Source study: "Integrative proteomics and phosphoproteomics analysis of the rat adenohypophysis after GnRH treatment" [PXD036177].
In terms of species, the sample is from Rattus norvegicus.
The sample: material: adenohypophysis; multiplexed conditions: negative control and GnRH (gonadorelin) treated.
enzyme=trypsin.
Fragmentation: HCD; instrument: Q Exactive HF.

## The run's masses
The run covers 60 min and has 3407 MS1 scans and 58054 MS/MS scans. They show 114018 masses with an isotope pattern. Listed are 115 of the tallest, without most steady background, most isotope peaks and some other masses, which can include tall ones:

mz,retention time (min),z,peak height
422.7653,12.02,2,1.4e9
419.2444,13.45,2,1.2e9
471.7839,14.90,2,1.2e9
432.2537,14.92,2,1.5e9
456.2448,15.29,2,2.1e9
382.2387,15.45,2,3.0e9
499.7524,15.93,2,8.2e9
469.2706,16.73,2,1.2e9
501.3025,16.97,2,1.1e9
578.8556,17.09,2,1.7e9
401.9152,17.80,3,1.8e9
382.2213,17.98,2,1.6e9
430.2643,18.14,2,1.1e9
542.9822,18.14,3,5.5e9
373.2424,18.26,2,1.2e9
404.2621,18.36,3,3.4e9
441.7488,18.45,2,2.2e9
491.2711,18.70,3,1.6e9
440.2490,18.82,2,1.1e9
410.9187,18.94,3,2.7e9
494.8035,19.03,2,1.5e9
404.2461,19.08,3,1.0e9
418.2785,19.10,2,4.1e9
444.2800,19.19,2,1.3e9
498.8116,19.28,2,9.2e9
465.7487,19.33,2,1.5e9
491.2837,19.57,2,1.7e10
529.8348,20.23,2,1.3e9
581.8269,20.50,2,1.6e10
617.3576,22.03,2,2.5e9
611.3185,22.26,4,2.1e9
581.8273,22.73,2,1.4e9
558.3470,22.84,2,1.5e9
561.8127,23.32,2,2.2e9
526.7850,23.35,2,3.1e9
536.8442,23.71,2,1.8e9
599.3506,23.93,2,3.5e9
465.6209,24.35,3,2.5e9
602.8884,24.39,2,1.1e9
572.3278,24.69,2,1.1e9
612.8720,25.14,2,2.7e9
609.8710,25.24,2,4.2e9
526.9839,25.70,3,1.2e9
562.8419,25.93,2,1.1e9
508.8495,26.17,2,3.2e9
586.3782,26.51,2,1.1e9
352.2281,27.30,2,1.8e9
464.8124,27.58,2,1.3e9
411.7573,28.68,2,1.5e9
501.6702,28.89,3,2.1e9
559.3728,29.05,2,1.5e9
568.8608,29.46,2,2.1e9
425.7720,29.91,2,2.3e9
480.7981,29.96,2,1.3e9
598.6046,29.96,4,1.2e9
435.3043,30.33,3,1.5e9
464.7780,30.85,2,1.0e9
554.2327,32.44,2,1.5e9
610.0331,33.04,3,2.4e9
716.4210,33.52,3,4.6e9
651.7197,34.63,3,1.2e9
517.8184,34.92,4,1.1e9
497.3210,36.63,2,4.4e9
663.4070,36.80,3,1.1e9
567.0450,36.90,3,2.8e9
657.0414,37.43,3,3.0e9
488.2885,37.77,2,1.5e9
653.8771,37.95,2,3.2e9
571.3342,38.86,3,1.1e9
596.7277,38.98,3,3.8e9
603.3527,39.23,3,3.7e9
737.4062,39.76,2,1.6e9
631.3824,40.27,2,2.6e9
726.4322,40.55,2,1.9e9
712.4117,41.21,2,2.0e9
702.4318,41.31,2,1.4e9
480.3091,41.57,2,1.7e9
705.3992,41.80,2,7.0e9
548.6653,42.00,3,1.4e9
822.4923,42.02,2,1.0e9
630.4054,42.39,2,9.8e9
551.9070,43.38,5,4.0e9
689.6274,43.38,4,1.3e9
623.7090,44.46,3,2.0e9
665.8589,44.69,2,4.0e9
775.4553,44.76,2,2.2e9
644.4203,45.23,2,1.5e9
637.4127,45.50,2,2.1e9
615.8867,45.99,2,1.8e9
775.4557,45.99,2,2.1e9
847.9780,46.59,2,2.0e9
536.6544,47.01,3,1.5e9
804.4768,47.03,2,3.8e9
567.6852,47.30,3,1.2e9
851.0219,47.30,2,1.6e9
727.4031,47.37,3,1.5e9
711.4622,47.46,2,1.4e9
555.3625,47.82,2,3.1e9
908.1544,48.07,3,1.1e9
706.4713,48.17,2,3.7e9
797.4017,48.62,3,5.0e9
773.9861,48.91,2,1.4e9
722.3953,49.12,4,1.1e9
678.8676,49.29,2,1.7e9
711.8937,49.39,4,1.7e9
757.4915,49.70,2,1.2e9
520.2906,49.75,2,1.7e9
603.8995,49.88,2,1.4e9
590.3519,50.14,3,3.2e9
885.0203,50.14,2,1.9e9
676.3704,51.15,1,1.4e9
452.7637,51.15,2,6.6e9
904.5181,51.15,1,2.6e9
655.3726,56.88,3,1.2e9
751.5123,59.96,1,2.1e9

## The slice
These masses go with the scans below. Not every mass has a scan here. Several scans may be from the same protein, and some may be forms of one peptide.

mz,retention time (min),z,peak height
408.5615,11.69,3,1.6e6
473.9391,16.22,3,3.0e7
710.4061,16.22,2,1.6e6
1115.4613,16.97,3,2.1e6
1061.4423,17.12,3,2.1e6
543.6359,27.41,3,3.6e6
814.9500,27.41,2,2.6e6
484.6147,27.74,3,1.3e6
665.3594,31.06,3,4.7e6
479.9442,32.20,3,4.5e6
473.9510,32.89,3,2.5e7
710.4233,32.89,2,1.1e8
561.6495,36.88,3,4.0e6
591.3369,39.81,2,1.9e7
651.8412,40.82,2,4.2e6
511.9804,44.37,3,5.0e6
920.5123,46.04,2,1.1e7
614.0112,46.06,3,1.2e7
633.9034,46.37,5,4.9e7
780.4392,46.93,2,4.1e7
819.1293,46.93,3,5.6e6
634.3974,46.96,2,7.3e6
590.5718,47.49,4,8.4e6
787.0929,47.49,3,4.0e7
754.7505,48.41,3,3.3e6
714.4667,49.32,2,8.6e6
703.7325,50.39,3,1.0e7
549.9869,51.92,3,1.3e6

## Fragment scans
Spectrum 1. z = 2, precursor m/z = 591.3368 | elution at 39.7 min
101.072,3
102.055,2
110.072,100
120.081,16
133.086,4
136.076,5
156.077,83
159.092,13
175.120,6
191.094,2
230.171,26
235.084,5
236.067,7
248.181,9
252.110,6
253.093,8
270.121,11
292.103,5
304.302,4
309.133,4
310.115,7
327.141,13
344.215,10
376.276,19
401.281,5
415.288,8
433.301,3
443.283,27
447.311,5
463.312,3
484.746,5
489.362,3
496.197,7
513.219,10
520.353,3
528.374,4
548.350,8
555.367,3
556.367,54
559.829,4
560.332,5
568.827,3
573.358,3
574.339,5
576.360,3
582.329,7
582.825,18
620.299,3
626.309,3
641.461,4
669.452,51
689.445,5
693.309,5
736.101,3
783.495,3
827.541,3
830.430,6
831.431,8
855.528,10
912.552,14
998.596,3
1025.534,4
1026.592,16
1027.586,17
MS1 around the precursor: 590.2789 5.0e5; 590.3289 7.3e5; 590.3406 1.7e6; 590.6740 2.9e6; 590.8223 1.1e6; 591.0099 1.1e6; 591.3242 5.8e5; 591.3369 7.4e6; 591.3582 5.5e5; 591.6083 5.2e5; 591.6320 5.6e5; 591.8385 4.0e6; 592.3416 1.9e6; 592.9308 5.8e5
Labelled peaks:
- 110.072: H immonium
- 156.077: y1
- 159.092: W immonium
- 230.171: tag ion
- 252.110: y2-H2O
- 253.093: y2-NH3
- 270.121: y2
- 309.133: y3-H2O
- 310.115: y3-NH3
- 327.141: y3
- 344.215: b1
- 415.288: a2
- 443.283: b2
- 496.197: y4-NH3
- 513.219: y4
- 528.374: a3
- 556.367: b3
- 582.329: prec-H2O²⁺
- 582.825: prec-NH3²⁺
- 626.309: y5
- 641.461: a4
- 669.452: b4
- 827.541: a5
- 855.528: b5
- 912.552: b6
- 998.596: a7
- 1026.592: b7
- 1027.586: b7+i
Candidates:
#1 (+229.16)-NVIIWGNH (near certain, 99%)

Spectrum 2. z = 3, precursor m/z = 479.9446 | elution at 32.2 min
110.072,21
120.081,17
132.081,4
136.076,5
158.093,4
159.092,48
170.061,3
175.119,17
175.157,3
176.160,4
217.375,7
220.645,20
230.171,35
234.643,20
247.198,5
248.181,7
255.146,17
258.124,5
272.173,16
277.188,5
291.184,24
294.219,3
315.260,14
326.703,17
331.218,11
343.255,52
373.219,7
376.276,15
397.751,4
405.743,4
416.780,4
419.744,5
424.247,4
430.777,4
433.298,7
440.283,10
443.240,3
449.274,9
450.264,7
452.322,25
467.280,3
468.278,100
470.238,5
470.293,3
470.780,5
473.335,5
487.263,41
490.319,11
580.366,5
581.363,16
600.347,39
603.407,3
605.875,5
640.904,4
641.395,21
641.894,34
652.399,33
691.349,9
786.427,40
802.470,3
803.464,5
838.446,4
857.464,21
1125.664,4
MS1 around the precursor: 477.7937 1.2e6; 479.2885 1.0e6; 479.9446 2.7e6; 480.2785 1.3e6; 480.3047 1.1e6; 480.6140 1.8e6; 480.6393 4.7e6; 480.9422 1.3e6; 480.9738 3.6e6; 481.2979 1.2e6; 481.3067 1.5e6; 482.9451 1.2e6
Labelled peaks:
- 110.072: H immonium
- 158.093: y1-NH3
- 159.092: W immonium
- 175.119: y1
- 230.171: tag ion
- 234.643: b2²⁺
- 255.146: y2-NH3
- 258.124: internal-AW
- 272.173: y2
- 291.184: b3²⁺
- 326.703: b4²⁺
- 331.218: b1
- 373.219: y3
- 419.744: b5²⁺
- 440.283: a2
- 450.264: b2-H2O
- 467.280: b6-H2O²⁺
- 468.278: b2
- 470.238: y4-NH3
- 487.263: y4
- 581.363: b3
- 600.347: y5
- 652.399: b4
- 786.427: y6
- 857.464: y7
Candidates:
#1 (+229.16)-THLAWINTPR (near certain, 99%)

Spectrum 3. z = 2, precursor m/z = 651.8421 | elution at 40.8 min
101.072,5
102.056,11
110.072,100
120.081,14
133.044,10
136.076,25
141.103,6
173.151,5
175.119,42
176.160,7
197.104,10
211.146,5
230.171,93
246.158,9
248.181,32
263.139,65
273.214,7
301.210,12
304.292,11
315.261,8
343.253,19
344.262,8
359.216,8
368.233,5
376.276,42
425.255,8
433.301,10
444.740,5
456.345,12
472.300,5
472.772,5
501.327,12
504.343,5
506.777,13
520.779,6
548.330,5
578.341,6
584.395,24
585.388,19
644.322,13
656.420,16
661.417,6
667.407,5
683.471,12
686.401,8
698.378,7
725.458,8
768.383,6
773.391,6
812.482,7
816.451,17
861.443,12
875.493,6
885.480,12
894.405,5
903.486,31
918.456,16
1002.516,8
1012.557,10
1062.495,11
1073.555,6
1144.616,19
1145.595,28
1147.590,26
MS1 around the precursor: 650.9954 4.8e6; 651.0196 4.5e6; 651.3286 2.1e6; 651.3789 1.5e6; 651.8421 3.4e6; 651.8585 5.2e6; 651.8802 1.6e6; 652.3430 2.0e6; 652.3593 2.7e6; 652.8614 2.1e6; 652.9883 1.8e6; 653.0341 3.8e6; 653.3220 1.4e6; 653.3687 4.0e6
Labelled peaks:
- 102.056: E immonium
- 110.072: H immonium
- 120.081: F immonium
- 133.044: C(cam) immonium
- 230.171: tag ion
- 263.139: y2
- 359.216: b1
- 472.300: b2
- 520.779: b7²⁺
- 585.388: b3
- 656.420: b4
- 816.451: b5
- 875.493: a6
- 885.480: b6-H2O
- 903.486: b6
Candidates:
#1 (+229.16)-ELLAC(+57.02)SHPF (near certain, 99%)

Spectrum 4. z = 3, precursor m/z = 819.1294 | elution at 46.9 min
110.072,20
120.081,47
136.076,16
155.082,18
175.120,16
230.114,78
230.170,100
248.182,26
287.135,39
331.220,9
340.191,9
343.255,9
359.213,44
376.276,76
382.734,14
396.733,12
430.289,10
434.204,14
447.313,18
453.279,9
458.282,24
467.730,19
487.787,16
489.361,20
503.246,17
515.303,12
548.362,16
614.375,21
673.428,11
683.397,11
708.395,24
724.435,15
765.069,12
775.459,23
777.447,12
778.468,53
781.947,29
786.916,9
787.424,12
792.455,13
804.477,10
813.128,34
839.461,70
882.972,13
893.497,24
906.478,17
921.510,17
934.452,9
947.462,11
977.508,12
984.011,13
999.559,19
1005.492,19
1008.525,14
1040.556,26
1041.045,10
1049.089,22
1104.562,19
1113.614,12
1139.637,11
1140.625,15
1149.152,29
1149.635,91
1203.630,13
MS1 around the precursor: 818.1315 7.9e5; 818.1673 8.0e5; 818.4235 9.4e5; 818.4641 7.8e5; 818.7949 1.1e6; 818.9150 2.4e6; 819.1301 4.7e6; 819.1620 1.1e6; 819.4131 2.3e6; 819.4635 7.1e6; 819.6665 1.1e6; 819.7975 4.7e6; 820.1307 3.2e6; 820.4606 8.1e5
Labelled peaks:
- 136.076: Y immonium
- 230.170: tag ion
- 331.220: a1
- 359.213: b1
- 376.276: y1
- 430.289: a2
- 458.282: b2
- 489.361: y2
- 515.303: b3
- 614.375: b4
- 673.428: y3-H2O
- 683.397: y7²⁺
- 724.435: b9²⁺
- 775.459: y9²⁺
- 778.468: y4
- 781.947: b10²⁺
- 813.128: prec-H2O³⁺
- 839.461: b11²⁺
- 882.972: b12²⁺
- 893.497: y5
- 906.478: b6
- 921.510: y11²⁺
- 977.508: b7
- 984.011: b13²⁺
- 999.559: y13²⁺
- 1008.525: y6
- 1040.556: b14²⁺
- 1049.089: y14²⁺
Candidates:
#1 (+229.16)-EVGVYEALK(+229.16)DDSW(+15.99)LK(+229.16) (very likely, 90%)

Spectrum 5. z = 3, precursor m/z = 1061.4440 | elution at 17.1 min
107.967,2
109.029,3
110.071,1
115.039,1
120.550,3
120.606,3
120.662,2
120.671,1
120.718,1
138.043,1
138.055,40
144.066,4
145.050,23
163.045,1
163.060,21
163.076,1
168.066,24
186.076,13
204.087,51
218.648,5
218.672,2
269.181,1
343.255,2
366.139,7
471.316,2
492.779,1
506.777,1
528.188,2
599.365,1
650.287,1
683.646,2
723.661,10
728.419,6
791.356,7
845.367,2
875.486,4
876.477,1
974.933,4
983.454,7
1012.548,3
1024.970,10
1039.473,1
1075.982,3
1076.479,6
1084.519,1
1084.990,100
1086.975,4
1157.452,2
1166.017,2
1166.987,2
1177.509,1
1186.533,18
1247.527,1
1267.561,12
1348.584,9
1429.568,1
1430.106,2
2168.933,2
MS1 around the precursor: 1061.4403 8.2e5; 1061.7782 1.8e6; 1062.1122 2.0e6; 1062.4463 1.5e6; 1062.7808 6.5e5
Labelled peaks:
- 110.071: H immonium
- 138.055: oxonium HexNAc fragment
- 144.066: oxonium HexNAc fragment
- 168.066: oxonium HexNAc-2H2O
- 186.076: oxonium HexNAc-H2O
- 204.087: oxonium HexNAc
- 343.255: b1
- 366.139: oxonium HexHexNAc
- 471.316: b2
- 506.777: b6²⁺
- 723.661: Y1³⁺
- 728.419: b4
- 791.356: Y2³⁺
- 875.486: b5
- 983.454: Y0²⁺
- 1012.548: b6
- 1084.990: Y1²⁺
- 1186.533: Y2²⁺
- 1267.561: Y3²⁺
- 1348.584: Y4²⁺
Candidates:
#1 (+229.16)-LQQEFHC(+57.02)C(+57.02)GSN(+1216.42)NSR (very likely, 90%)

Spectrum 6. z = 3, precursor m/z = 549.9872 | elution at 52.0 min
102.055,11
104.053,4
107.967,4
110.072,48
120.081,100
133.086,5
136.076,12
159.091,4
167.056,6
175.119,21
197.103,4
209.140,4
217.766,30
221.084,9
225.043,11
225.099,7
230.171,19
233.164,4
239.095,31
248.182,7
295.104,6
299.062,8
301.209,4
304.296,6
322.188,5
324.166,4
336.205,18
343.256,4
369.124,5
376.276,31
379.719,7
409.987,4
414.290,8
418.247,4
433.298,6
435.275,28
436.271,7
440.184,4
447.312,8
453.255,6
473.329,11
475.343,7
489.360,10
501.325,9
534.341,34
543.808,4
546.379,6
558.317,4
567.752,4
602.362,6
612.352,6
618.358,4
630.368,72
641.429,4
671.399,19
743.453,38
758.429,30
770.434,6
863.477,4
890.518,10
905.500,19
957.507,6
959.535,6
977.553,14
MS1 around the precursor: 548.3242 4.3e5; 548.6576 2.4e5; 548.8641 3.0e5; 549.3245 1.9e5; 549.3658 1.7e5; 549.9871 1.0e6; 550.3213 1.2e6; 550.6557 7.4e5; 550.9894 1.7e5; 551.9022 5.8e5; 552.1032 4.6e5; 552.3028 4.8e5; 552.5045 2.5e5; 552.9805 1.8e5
Labelled peaks:
- 102.055: E immonium
- 110.072: H immonium
- 120.081: F immonium
- 175.119: y1
- 197.103: internal-SH-CO
- 225.099: internal-SH
- 230.171: tag ion
- 301.209: b1
- 322.188: y2
- 324.166: internal-SHV
- 336.205: y5²⁺
- 379.719: y6²⁺
- 414.290: b2
- 418.247: y3-NH3
- 435.275: y3
- 453.255: y7²⁺
- 473.329: a3
- 501.325: b3
- 534.341: y4
- 612.352: b4-H2O
- 630.368: b4
- 671.399: y5
- 743.453: b5
- 758.429: y6
- 890.518: b6
- 905.500: y7
- 959.535: b7-H2O
- 977.553: b7
Candidates:
#1 (+229.16)-ALSEIFSHVLFR (near certain, 99%)

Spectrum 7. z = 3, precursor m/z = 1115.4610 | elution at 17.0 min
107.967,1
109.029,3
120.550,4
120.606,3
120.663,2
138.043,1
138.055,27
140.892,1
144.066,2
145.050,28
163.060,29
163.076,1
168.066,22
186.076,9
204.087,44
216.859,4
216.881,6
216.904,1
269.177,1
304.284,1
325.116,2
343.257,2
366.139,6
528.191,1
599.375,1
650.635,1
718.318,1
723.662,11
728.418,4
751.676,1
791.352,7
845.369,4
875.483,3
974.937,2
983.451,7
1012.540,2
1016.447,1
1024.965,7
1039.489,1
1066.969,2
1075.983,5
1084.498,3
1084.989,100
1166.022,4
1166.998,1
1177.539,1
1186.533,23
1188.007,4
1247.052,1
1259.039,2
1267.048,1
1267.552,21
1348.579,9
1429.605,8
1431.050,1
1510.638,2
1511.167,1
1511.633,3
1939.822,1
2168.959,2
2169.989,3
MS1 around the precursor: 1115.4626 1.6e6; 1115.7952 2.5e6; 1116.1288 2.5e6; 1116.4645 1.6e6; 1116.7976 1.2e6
Labelled peaks:
- 138.055: oxonium HexNAc fragment
- 144.066: oxonium HexNAc fragment
- 168.066: oxonium HexNAc-2H2O
- 186.076: oxonium HexNAc-H2O
- 204.087: oxonium HexNAc
- 343.257: b1
- 366.139: oxonium HexHexNAc
- 528.191: oxonium Hex2HexNAc
- 599.375: b3
- 723.662: Y1³⁺
- 728.418: b4
- 791.352: Y2³⁺
- 845.369: Y3³⁺
- 875.483: b5
- 983.451: Y0²⁺
- 1012.540: b6
- 1084.989: Y1²⁺
- 1186.533: Y2²⁺
- 1267.552: Y3²⁺
- 1348.579: Y4²⁺
- 1429.605: Y5²⁺
- 2168.959: Y1
Candidates:
#1 (+229.16)-LQQEFHC(+57.02)C(+57.02)GSN(+1378.48)NSR (very likely, 90%)

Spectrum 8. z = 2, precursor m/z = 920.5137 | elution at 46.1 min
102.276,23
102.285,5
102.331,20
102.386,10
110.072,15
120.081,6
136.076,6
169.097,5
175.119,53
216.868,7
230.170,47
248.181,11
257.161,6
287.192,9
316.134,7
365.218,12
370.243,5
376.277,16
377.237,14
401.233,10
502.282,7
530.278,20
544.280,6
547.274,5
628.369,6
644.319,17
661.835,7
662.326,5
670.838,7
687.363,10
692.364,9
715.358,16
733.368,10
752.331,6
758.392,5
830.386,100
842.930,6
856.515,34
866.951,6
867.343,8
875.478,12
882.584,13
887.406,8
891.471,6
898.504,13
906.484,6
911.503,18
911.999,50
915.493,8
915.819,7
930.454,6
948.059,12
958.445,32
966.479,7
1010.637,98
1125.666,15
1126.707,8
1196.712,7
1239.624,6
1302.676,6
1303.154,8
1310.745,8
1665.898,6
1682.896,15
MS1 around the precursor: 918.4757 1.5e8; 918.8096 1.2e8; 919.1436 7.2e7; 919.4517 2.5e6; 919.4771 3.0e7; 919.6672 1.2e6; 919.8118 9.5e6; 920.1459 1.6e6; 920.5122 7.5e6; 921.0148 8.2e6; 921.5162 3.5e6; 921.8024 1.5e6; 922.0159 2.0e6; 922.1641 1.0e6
Labelled peaks:
- 169.097: internal-AP
- 175.119: y1
- 230.170: tag ion
- 257.161: y2-NH3
- 287.192: b1
- 370.243: y3-NH3
- 401.233: b2
- 502.282: a3
- 530.278: b3
- 644.319: b4
- 687.363: a5
- 715.358: b5
- 830.386: b6
- 882.584: y8
- 887.406: b7
- 911.503: prec-H2O²⁺
- 911.999: prec-NH3²⁺
- 930.454: a8
- 958.445: b8
- 1010.637: y10
- 1125.666: y11
- 1196.712: y12
- 1239.624: b11
- 1310.745: y13
- 1665.898: b15
Candidates:
#1 (+229.16)-GNENAN(+0.98)GAPAITLLVR (near certain, 99%)

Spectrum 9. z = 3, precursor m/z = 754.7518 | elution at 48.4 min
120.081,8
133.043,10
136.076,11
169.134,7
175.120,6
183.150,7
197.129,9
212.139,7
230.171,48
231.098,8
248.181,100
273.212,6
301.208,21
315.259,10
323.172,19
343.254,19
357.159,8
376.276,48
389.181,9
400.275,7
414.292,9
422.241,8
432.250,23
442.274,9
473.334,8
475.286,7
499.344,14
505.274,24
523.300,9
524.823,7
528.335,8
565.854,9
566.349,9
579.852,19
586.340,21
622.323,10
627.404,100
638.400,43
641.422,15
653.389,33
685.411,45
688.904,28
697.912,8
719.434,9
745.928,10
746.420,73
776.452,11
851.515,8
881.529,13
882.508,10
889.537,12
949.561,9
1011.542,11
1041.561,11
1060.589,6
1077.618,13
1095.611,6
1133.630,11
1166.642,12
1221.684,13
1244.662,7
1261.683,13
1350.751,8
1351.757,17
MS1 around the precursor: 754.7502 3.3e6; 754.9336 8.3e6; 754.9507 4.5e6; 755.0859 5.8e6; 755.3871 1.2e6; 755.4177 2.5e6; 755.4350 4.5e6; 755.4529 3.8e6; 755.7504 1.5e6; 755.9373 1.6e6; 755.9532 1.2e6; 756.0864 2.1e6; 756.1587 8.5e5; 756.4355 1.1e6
Labelled peaks:
- 133.043: C(cam) immonium
- 175.120: y1
- 230.171: tag ion
- 442.274: y4
- 586.340: b3
- 638.400: y6
- 685.411: b4
- 851.515: y8
- 881.529: b6
- 1011.542: y9
- 1041.561: b7
- 1221.684: y11
Candidates:
#1 (+229.16)-DIQVPVC(+57.02)PLC(+57.02)NVPVPVAR (near certain, 98%)

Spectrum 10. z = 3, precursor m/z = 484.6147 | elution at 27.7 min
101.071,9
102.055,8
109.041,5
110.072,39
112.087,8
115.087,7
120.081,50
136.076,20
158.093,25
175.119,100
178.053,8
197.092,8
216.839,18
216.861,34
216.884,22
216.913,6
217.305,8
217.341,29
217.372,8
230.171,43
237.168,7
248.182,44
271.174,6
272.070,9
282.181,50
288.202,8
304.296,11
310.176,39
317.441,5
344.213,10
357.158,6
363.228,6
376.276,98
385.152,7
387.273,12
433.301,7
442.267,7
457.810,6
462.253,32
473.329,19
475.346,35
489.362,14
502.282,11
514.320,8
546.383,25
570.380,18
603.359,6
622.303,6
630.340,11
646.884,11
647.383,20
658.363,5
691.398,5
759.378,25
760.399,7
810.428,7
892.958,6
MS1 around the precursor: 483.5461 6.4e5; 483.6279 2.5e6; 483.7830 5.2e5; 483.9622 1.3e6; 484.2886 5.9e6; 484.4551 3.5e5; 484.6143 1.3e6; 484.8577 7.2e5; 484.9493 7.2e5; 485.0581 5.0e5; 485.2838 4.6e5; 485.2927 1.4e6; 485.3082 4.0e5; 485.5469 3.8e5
Labelled peaks:
- 101.071: Q immonium
- 102.055: E immonium
- 120.081: F immonium
- 230.171: tag ion
- 376.276: y1
- 475.346: y2
- 502.282: b3
- 546.383: y3
- 630.340: b4
- 759.378: b5
Candidates:
#1 (+229.16)-QSGQEFAVK(+229.16) (very likely, 85%)

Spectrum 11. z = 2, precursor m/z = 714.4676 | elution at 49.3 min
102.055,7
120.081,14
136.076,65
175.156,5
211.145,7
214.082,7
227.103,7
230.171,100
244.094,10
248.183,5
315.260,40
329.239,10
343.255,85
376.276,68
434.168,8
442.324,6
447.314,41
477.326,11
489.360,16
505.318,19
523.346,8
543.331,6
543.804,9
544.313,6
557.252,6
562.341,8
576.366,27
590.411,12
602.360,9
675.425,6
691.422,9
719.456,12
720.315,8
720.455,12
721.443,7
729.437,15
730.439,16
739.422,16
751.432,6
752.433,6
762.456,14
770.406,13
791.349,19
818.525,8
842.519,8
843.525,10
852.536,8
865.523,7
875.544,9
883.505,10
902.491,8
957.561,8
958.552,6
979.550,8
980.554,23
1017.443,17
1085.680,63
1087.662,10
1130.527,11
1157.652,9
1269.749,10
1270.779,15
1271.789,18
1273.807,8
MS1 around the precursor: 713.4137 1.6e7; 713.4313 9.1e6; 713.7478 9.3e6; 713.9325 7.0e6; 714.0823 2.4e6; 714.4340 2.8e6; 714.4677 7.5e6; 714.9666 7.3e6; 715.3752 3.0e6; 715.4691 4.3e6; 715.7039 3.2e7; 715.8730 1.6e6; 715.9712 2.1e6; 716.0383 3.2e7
Labelled peaks:
- 230.171: tag ion
- 315.260: a1
- 343.255: b1
- 376.276: y1
- 477.326: y2
- 691.422: y4
- 762.456: y5
- 852.536: b6
- 875.544: y6
- 1085.680: y8
Candidates:
#1 (+229.16)-IPLLADVTK(+229.16) (near certain, 99%)

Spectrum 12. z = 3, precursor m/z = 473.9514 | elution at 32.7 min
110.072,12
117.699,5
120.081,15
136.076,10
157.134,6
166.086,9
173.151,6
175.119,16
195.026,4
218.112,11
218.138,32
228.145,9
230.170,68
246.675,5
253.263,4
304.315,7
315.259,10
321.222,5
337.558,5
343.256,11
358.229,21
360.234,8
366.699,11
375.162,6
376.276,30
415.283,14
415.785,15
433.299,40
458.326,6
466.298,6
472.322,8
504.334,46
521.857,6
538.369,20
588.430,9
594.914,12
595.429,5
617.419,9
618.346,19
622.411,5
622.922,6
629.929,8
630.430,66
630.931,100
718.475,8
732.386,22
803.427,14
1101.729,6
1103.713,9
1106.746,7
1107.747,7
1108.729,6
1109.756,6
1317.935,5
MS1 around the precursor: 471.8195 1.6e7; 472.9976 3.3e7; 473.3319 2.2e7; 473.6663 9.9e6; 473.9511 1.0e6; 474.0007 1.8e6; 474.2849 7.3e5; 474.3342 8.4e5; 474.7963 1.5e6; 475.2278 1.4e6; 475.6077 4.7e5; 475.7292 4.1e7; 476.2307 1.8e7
Labelled peaks:
- 136.076: Y immonium
- 230.170: tag ion
- 358.229: b2
- 376.276: y1
- 433.299: y2
- 504.334: y3
- 617.419: y4
- 618.346: b4
- 732.386: b5
- 803.427: b6
Candidates:
#1 (+229.16)-GAPYNALAGK(+229.16) (near certain, 99%)

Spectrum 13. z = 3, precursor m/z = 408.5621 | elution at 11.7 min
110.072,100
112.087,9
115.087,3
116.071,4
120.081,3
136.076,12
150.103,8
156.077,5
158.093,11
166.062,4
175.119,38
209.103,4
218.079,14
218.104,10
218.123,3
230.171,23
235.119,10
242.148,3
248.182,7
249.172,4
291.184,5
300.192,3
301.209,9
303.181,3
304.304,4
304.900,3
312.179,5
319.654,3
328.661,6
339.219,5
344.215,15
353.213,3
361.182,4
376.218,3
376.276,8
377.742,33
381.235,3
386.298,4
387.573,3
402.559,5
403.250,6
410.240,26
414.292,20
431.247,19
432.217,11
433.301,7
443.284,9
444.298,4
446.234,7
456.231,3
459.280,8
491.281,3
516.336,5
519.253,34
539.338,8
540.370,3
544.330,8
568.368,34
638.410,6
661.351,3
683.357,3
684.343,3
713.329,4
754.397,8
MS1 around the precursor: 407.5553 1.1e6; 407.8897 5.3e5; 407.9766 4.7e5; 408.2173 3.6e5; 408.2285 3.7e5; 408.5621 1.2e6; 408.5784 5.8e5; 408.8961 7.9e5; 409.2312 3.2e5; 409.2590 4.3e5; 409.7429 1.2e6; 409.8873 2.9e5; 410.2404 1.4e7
Labelled peaks:
- 110.072: H immonium
- 112.087: R-NH3 immonium
- 158.093: y1-NH3
- 175.119: y1
- 230.171: tag ion
- 301.209: b1
- 319.654: y6-H2O²⁺
- 328.661: y6²⁺
- 344.215: b5-H2O²⁺
- 353.213: b5²⁺
- 361.182: y3
- 386.298: a2
- 402.559: prec-H2O³⁺
- 414.292: b2
- 432.217: y4
- 519.253: y5
- 540.370: a4
- 568.368: b4
- 713.329: y7
Candidates:
#1 (+229.16)-ALPGHSAADR (near certain, 99%)
Probable co-eluting peptide: (+229.16)-GGSLPPHAQVHGSR, 4+, precursor 407.98. Ions: b3 431.247, y4 456.231, b4 544.330, y6 683.357, y7 754.397

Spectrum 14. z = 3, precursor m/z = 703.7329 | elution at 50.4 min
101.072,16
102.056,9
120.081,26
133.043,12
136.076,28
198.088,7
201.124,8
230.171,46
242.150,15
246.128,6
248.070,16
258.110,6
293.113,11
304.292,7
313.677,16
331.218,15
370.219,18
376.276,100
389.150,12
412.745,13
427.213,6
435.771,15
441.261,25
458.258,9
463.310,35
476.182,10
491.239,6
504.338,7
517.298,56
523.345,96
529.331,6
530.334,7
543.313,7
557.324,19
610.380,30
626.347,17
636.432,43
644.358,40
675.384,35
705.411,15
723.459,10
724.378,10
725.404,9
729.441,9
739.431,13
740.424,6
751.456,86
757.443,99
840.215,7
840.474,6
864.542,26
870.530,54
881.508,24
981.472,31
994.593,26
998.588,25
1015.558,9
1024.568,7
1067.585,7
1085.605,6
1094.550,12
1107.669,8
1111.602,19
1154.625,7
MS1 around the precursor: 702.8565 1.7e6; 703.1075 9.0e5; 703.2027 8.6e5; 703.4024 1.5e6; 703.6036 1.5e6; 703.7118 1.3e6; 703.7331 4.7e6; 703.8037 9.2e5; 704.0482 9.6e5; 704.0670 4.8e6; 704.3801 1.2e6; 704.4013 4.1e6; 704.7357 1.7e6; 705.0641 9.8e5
Labelled peaks:
- 101.072: Q immonium
- 120.081: F immonium
- 133.043: C(cam) immonium
- 201.124: internal-SL
- 230.171: tag ion
- 242.150: internal-LQ
- 248.070: internal-SC(+57.02)
- 376.276: y1
- 389.150: internal-C(+57.02)ID
- 458.258: b2
- 476.182: internal-SC(+57.02)ID
- 523.345: y2
- 529.331: a3
- 557.324: b3
- 626.347: b4-H2O
- 636.432: y3
- 644.358: b4
- 739.431: b5-H2O
- 740.424: b5-NH3
- 751.456: y4
- 757.443: b5
- 864.542: y5
- 870.530: b6
- 998.588: b7
- 1024.568: y6
- 1085.605: b8
- 1111.602: y7
Candidates:
#1 (+229.16)-NNVSLLQSC(+57.02)IDLFK(+229.16) (near certain, 99%)

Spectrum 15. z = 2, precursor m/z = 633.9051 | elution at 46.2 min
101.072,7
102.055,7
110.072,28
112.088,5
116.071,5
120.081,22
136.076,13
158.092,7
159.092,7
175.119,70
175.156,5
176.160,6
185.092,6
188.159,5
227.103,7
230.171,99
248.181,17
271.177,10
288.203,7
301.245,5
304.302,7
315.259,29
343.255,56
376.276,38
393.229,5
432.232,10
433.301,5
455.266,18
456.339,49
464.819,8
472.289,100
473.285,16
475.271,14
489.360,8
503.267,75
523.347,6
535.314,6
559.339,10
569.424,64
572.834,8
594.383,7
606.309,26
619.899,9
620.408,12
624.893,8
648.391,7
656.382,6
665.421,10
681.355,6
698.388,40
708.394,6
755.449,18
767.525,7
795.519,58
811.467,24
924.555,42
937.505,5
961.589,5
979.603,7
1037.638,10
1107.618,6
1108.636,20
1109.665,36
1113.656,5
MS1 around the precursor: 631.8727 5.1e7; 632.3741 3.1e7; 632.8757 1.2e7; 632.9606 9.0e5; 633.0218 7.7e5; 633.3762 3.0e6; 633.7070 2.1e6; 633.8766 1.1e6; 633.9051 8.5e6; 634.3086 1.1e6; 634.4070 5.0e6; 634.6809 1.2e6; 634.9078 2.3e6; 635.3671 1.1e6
Labelled peaks:
- 102.055: E immonium
- 112.088: R-NH3 immonium
- 158.092: y1-NH3
- 175.119: y1
- 185.092: internal-PS
- 227.103: internal-PE
- 230.171: tag ion
- 271.177: y2-NH3
- 288.203: y2
- 315.259: a1
- 343.255: b1
- 455.266: y4-NH3
- 456.339: b2
- 472.289: y4
- 569.424: b3
- 624.893: prec-H2O²⁺
- 681.355: y6-NH3
- 698.388: y6
- 767.525: a5
- 795.519: b5
- 811.467: y7
- 924.555: y8
- 961.589: b7-H2O
- 979.603: b7
Candidates:
#1 (+229.16)-ILLPEPSIR (near certain, 99%)

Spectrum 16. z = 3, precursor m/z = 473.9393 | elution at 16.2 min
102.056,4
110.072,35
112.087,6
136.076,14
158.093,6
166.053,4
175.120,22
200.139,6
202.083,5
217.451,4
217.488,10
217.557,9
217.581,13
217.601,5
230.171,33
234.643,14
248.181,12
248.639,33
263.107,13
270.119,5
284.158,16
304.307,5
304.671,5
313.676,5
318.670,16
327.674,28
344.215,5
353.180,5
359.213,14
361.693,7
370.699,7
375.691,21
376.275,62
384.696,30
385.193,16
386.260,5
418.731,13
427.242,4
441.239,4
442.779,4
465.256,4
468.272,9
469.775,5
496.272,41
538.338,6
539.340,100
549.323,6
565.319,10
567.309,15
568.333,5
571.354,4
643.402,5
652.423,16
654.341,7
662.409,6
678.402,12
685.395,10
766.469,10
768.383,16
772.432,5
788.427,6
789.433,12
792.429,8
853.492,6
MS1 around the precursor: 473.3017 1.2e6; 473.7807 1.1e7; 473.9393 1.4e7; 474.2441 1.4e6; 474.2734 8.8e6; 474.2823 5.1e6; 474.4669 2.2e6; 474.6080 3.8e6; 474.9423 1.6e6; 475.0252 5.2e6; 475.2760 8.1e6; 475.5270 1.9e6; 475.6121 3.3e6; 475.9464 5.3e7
Labelled peaks:
- 102.056: E immonium
- 110.072: H immonium
- 136.076: Y immonium
- 202.083: internal-SN
- 230.171: tag ion
- 248.639: b2²⁺
- 284.158: b3²⁺
- 318.670: b4-H2O²⁺
- 327.674: b4²⁺
- 359.213: b1
- 375.691: b5-H2O²⁺
- 376.275: y1
- 384.696: b5²⁺
- 441.239: b6²⁺
- 468.272: a2
- 496.272: b2
- 539.340: y2
- 567.309: b3
- 652.423: y3
- 654.341: b4
- 766.469: y4
- 768.383: b5
- 853.492: y5
Candidates:
#1 (+229.16)-EHASNIYK(+229.16) (near certain, 99%)

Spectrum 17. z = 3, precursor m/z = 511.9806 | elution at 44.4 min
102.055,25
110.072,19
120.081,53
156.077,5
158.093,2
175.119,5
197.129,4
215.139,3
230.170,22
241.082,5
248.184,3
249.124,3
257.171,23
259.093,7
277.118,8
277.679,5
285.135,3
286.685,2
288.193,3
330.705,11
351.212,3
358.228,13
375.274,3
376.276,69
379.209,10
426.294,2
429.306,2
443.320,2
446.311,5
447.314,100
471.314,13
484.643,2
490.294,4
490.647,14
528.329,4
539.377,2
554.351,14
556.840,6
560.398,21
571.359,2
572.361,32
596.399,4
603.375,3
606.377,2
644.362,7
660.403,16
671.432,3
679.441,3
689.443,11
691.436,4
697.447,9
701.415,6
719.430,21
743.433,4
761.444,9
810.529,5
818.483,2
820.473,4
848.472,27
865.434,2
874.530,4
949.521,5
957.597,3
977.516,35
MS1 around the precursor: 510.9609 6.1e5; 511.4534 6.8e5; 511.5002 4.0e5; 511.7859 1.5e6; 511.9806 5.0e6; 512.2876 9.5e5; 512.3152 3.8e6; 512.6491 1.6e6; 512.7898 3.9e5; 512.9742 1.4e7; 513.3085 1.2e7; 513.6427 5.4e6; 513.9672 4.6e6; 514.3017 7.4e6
Labelled peaks:
- 110.072: H immonium
- 120.081: F immonium
- 230.170: tag ion
- 257.171: y2²⁺
- 330.705: y3²⁺
- 376.276: y1
- 426.294: b2-CH4SO
- 490.294: b2
- 490.647: prec-CH4SO³⁺
- 539.377: b3-CH4SO
- 596.399: b4-CH4SO
- 603.375: b3
- 660.403: b4
- 697.447: b5-CH4SO
- 743.433: b5-H2O
- 761.444: b5
- 810.529: b6-CH4SO
- 874.530: b6
- 957.597: b7-CH4SO
Candidates:
#1 (+229.16)-M(+15.99)LIGTIFHK(+229.16) (near certain, 99%)
Probable co-eluting peptide: (+229.16)-QLTFEEIAK(+229.16), 3+, precursor 512.97. Ions: y2 447.314, b2 471.314, y3 560.398, b3 572.361, y4 689.443, b4 719.430, y5 818.483, b5 848.472, b6 977.516

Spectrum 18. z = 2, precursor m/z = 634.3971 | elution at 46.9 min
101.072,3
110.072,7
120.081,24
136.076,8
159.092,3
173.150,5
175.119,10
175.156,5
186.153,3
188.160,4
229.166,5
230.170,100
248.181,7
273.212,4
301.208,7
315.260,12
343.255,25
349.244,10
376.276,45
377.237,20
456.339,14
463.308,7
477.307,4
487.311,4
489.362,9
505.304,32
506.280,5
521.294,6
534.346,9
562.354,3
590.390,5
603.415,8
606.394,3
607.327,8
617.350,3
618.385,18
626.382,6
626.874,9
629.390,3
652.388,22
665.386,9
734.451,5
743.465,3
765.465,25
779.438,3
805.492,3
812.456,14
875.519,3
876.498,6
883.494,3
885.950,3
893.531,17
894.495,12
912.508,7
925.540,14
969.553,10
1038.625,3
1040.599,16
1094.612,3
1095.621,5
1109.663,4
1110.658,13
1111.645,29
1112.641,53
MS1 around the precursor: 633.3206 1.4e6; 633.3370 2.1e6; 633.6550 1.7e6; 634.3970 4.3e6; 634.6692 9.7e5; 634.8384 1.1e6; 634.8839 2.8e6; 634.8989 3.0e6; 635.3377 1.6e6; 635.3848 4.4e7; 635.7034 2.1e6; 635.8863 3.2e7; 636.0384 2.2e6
Labelled peaks:
- 120.081: F immonium
- 230.170: tag ion
- 315.260: a1
- 343.255: b1
- 376.276: y1
- 456.339: b2
- 463.308: y2
- 534.346: y3
- 665.386: y4
- 734.451: b4
- 805.492: b5
- 812.456: y5
- 925.540: y6
Candidates:
#1 (+229.16)-IIFMASK(+229.16) (near certain, 99%)

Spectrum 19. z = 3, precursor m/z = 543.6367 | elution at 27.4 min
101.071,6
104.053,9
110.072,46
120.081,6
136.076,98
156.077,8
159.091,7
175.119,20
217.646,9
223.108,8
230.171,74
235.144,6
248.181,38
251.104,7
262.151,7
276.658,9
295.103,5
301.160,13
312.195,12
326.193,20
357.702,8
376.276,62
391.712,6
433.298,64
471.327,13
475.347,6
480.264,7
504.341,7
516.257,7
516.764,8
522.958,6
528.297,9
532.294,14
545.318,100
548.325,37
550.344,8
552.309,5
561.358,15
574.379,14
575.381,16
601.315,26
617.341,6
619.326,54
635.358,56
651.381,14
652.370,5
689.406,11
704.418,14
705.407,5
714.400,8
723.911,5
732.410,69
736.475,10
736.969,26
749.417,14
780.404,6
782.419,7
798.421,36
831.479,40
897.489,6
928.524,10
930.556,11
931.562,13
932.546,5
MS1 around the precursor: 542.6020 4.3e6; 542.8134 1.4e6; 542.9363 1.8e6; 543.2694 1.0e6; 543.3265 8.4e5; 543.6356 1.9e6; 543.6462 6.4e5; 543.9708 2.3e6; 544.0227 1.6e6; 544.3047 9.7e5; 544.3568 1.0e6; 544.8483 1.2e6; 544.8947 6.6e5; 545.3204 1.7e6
Labelled peaks:
- 101.071: Q immonium
- 136.076: Y immonium
- 223.108: internal-YS-CO
- 230.171: tag ion
- 251.104: internal-YS
- 376.276: y1
- 433.298: y2
- 532.294: b3
- 548.325: y3
- 601.315: b4-H2O
- 617.341: y4-H2O
- 619.326: b4
- 635.358: y4
- 704.418: a5
- 714.400: b5-H2O
- 732.410: b5
- 780.404: y5-H2O
- 798.421: y5
- 831.479: b6
- 897.489: y6
Candidates:
#1 (+229.16)-SSQSLVYSDGK(+229.16) (near certain, 99%)

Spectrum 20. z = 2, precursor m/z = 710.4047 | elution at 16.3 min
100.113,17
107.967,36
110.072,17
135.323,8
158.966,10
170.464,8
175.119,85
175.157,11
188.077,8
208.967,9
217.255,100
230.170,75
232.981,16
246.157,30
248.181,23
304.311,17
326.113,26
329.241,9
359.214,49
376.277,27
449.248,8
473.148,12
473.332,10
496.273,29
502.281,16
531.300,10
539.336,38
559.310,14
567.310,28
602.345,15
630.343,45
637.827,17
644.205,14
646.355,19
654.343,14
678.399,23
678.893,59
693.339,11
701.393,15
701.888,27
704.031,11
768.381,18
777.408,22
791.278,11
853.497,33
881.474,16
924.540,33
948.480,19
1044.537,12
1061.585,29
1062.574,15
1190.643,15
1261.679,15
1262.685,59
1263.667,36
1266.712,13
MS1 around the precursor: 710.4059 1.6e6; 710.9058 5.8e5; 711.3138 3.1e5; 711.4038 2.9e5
The same neutral mass as scan 16, at another charge and at about the same time. The peaks in common include scan 16's b1, b2, b3, b4, b5, y1, y2 and y5.
Labelled peaks:
- 110.072: H immonium
- 230.170: tag ion
- 359.214: b1
- 376.277: y1
- 496.273: b2
- 531.300: y7²⁺
- 539.336: y2
- 567.310: b3
- 654.343: b4
- 701.393: prec-H2O²⁺
- 701.888: prec-NH3²⁺
- 768.381: b5
- 853.497: y5
- 881.474: b6
- 924.540: y6
- 1044.537: b7
- 1061.585: y7
Candidates:
#1 (+229.16)-EHASNIYK(+229.16) (near certain, 99%)

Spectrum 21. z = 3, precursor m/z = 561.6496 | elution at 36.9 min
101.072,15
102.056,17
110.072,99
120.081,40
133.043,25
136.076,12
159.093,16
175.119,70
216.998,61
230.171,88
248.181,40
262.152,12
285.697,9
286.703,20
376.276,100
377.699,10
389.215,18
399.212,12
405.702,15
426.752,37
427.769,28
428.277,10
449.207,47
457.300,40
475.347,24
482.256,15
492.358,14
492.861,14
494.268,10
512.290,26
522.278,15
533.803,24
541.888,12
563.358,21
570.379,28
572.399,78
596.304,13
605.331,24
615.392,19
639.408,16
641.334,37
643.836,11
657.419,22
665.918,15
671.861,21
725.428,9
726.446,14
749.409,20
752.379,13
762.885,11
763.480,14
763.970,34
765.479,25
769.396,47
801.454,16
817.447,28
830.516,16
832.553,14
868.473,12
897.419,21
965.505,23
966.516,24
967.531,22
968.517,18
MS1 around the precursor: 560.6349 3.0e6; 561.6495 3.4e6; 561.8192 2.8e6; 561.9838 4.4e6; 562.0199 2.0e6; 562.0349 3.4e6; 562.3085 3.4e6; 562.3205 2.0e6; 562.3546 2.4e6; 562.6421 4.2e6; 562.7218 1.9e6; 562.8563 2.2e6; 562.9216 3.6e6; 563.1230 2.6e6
Labelled peaks:
- 110.072: H immonium
- 159.093: W immonium
- 230.171: tag ion
- 286.703: y3²⁺
- 376.276: y1
- 449.207: b5²⁺
- 475.347: y2
- 482.256: b2
- 572.399: y3
- 596.304: b3
- 897.419: b5
Candidates:
#1 (+229.16)-HN(+0.98)NWDLTPVK(+229.16) (very likely, 90%)

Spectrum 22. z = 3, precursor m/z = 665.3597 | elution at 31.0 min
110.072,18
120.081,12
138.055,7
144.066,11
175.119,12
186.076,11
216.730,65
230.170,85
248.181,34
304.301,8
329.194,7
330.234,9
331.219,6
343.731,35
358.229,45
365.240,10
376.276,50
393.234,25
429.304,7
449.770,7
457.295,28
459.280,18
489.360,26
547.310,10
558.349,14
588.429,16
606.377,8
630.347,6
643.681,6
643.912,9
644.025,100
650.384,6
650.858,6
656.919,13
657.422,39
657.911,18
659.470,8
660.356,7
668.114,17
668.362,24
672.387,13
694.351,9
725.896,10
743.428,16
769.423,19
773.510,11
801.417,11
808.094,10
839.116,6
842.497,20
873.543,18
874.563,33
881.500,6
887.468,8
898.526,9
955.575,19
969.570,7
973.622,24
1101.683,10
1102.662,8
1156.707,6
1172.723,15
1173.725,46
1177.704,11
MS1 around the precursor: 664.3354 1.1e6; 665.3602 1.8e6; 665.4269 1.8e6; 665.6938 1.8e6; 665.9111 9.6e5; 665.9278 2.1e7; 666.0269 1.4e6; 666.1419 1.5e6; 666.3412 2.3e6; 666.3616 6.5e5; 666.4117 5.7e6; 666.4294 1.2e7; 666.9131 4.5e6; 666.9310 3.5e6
Labelled peaks:
- 120.081: F immonium
- 175.119: y1
- 230.170: tag ion
- 329.194: y3
- 343.731: y4²⁺
- 365.240: a1
- 393.234: b1
- 449.770: y6²⁺
- 547.310: b3
- 630.347: b4-CH4SO
- 644.025: prec-CH4SO³⁺
- 650.858: y10²⁺
- 694.351: b4
- 769.423: y13-CH4SO²⁺
- 801.417: y13²⁺
- 881.500: y6-NH3
- 898.526: y6
- 969.570: y7
Candidates:
#1 (+229.16)-YPGM(+15.99)PSFAPDK(+229.16)PGR (very likely, 90%)

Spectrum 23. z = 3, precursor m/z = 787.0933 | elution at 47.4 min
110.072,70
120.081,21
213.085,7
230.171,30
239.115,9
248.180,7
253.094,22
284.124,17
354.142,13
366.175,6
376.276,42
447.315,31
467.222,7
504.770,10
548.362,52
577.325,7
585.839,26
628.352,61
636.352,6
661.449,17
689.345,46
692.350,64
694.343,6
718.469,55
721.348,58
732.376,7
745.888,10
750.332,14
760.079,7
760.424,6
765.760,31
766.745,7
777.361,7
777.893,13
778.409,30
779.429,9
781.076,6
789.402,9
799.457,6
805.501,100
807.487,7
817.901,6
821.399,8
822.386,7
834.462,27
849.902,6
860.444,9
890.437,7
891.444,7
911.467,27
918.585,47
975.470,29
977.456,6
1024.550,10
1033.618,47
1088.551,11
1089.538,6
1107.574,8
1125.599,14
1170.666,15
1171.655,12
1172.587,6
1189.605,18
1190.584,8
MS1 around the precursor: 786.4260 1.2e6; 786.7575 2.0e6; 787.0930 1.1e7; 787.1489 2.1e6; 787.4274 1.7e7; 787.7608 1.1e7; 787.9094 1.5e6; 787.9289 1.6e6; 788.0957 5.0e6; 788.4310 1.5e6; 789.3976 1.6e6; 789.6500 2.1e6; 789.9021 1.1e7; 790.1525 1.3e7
Labelled peaks:
- 110.072: H immonium
- 213.085: internal-DP
- 230.171: tag ion
- 239.115: internal-TH
- 253.094: internal-HD
- 284.124: internal-DPA
- 354.142: internal-THD
- 376.276: y1
- 447.315: y2
- 548.362: y3
- 577.325: b3
- 585.839: y9²⁺
- 628.352: b4-CH4SO
- 661.449: y4
- 692.350: b4
- 718.469: y5
- 721.348: b11²⁺
- 765.760: prec-CH4SO³⁺
- 777.893: b12²⁺
- 789.402: b5
- 805.501: y6
- 821.399: b13²⁺
- 834.462: y14²⁺
- 860.444: b6
- 911.467: b7-CH4SO
- 918.585: y7
- 975.470: b7
- 1024.550: b8-CH4SO
- 1033.618: y8
- 1088.551: b8
- 1125.599: b9-CH4SO
- 1170.666: y9
- 1189.605: b9
Candidates:
#1 (+229.16)-M(+15.99)SLDPADLTHDISGLTAK(+229.16) (near certain, 99%)

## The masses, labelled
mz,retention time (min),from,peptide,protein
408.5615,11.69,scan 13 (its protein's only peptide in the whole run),(+229.16)-ALPGHSAADR,Sh3d19 (rests on one peptide)
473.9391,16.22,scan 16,(+229.16)-EHASNIYK(+229.16),Cd151
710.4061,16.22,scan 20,(+229.16)-EHASNIYK(+229.16),Cd151
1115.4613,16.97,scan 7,(+229.16)-LQQEFHC(+57.02)C(+57.02)GSN(+1378.48)NSR,Cd151
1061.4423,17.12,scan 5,(+229.16)-LQQEFHC(+57.02)C(+57.02)GSN(+1216.42)NSR,Cd151
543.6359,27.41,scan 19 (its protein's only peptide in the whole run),(+229.16)-SSQSLVYSDGK(+229.16),Ig-like domain-containing protein (A0ABK0KZ09) (rests on one peptide)
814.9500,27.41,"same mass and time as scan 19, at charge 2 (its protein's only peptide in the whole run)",(+229.16)-SSQSLVYSDGK(+229.16),Ig-like domain-containing protein (A0ABK0KZ09) (rests on one peptide)
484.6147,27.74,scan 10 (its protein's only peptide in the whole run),(+229.16)-QSGQEFAVK(+229.16),Rps6ka4 (rests on one peptide)
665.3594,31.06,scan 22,(+229.16)-YPGM(+15.99)PSFAPDK(+229.16)PGR,Pon3
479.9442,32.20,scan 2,(+229.16)-THLAWINTPR,Prdx2 (or a close relative)
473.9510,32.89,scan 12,(+229.16)-GAPYNALAGK(+229.16),Nenf
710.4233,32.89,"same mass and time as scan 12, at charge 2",(+229.16)-GAPYNALAGK(+229.16),Nenf
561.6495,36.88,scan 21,(+229.16)-HN(+0.98)NWDLTPVK(+229.16),Pon3
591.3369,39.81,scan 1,(+229.16)-NVIIWGNH,Mdh1
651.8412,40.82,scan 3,(+229.16)-ELLAC(+57.02)SHPF,Grk2
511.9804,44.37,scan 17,(+229.16)-M(+15.99)LIGTIFHK(+229.16),Pon3
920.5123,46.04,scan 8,(+229.16)-GNENAN(+0.98)GAPAITLLVR,Supt16h
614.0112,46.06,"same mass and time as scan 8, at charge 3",(+229.16)-GNENAN(+0.98)GAPAITLLVR,Supt16h
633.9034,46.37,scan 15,(+229.16)-ILLPEPSIR,Grk2
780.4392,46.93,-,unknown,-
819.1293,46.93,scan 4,(+229.16)-EVGVYEALK(+229.16)DDSW(+15.99)LK(+229.16),Mdh1
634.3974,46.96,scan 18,(+229.16)-IIFMASK(+229.16),Supt16h
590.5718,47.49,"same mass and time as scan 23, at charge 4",(+229.16)-M(+15.99)SLDPADLTHDISGLTAK(+229.16),Nenf
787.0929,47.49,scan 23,(+229.16)-M(+15.99)SLDPADLTHDISGLTAK(+229.16),Nenf
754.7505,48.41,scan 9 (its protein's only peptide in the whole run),(+229.16)-DIQVPVC(+57.02)PLC(+57.02)NVPVPVAR,Zfand2b (rests on one peptide)
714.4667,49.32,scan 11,(+229.16)-IPLLADVTK(+229.16),Prdx2
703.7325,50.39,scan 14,(+229.16)-NNVSLLQSC(+57.02)IDLFK(+229.16),Snx5
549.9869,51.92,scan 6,(+229.16)-ALSEIFSHVLFR,Pik3r1

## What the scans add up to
- Scans 1 and 4: 2 peptides of Malate dehydrogenase, cytoplasmic (Mdh1, O88989). These scans cover residues 180-187 and 206-220 of its 334 residues.
- Scans 2 and 11: 2 peptides of Peroxiredoxin-2 (Prdx2, P35704). These scans cover residues 82-91 and 101-109 of its 198 residues. 1 of the peptides could also come from a close relative.
- Scans 3 and 15: 2 peptides of Beta-adrenergic receptor kinase 1 (Grk2, P26817). These scans cover residues 32-40 and 116-124 of its 689 residues.
- Scans 5, 7, 16 and 20: 2 peptides of CD151 antigen (Cd151, Q9QZA6). These scans cover residues 149-162 and 196-203 of its 253 residues.
- Scans 8 and 18: 2 peptides of FACT complex subunit (Supt16h, D4A4J0). These scans cover residues 73-79 and 93-108 of its 1047 residues.
- Scans 12 and 23: 2 peptides of Neudesin (Nenf, Q6IUR5). These scans cover residues 84-93 and 102-119 of its 171 residues.
- Scans 17, 21 and 22: 3 peptides of Serum paraoxonase/lactonase 3 (Pon3, Q68FP2). These scans cover residues 71-84, 250-259 and 340-348 of its 354 residues.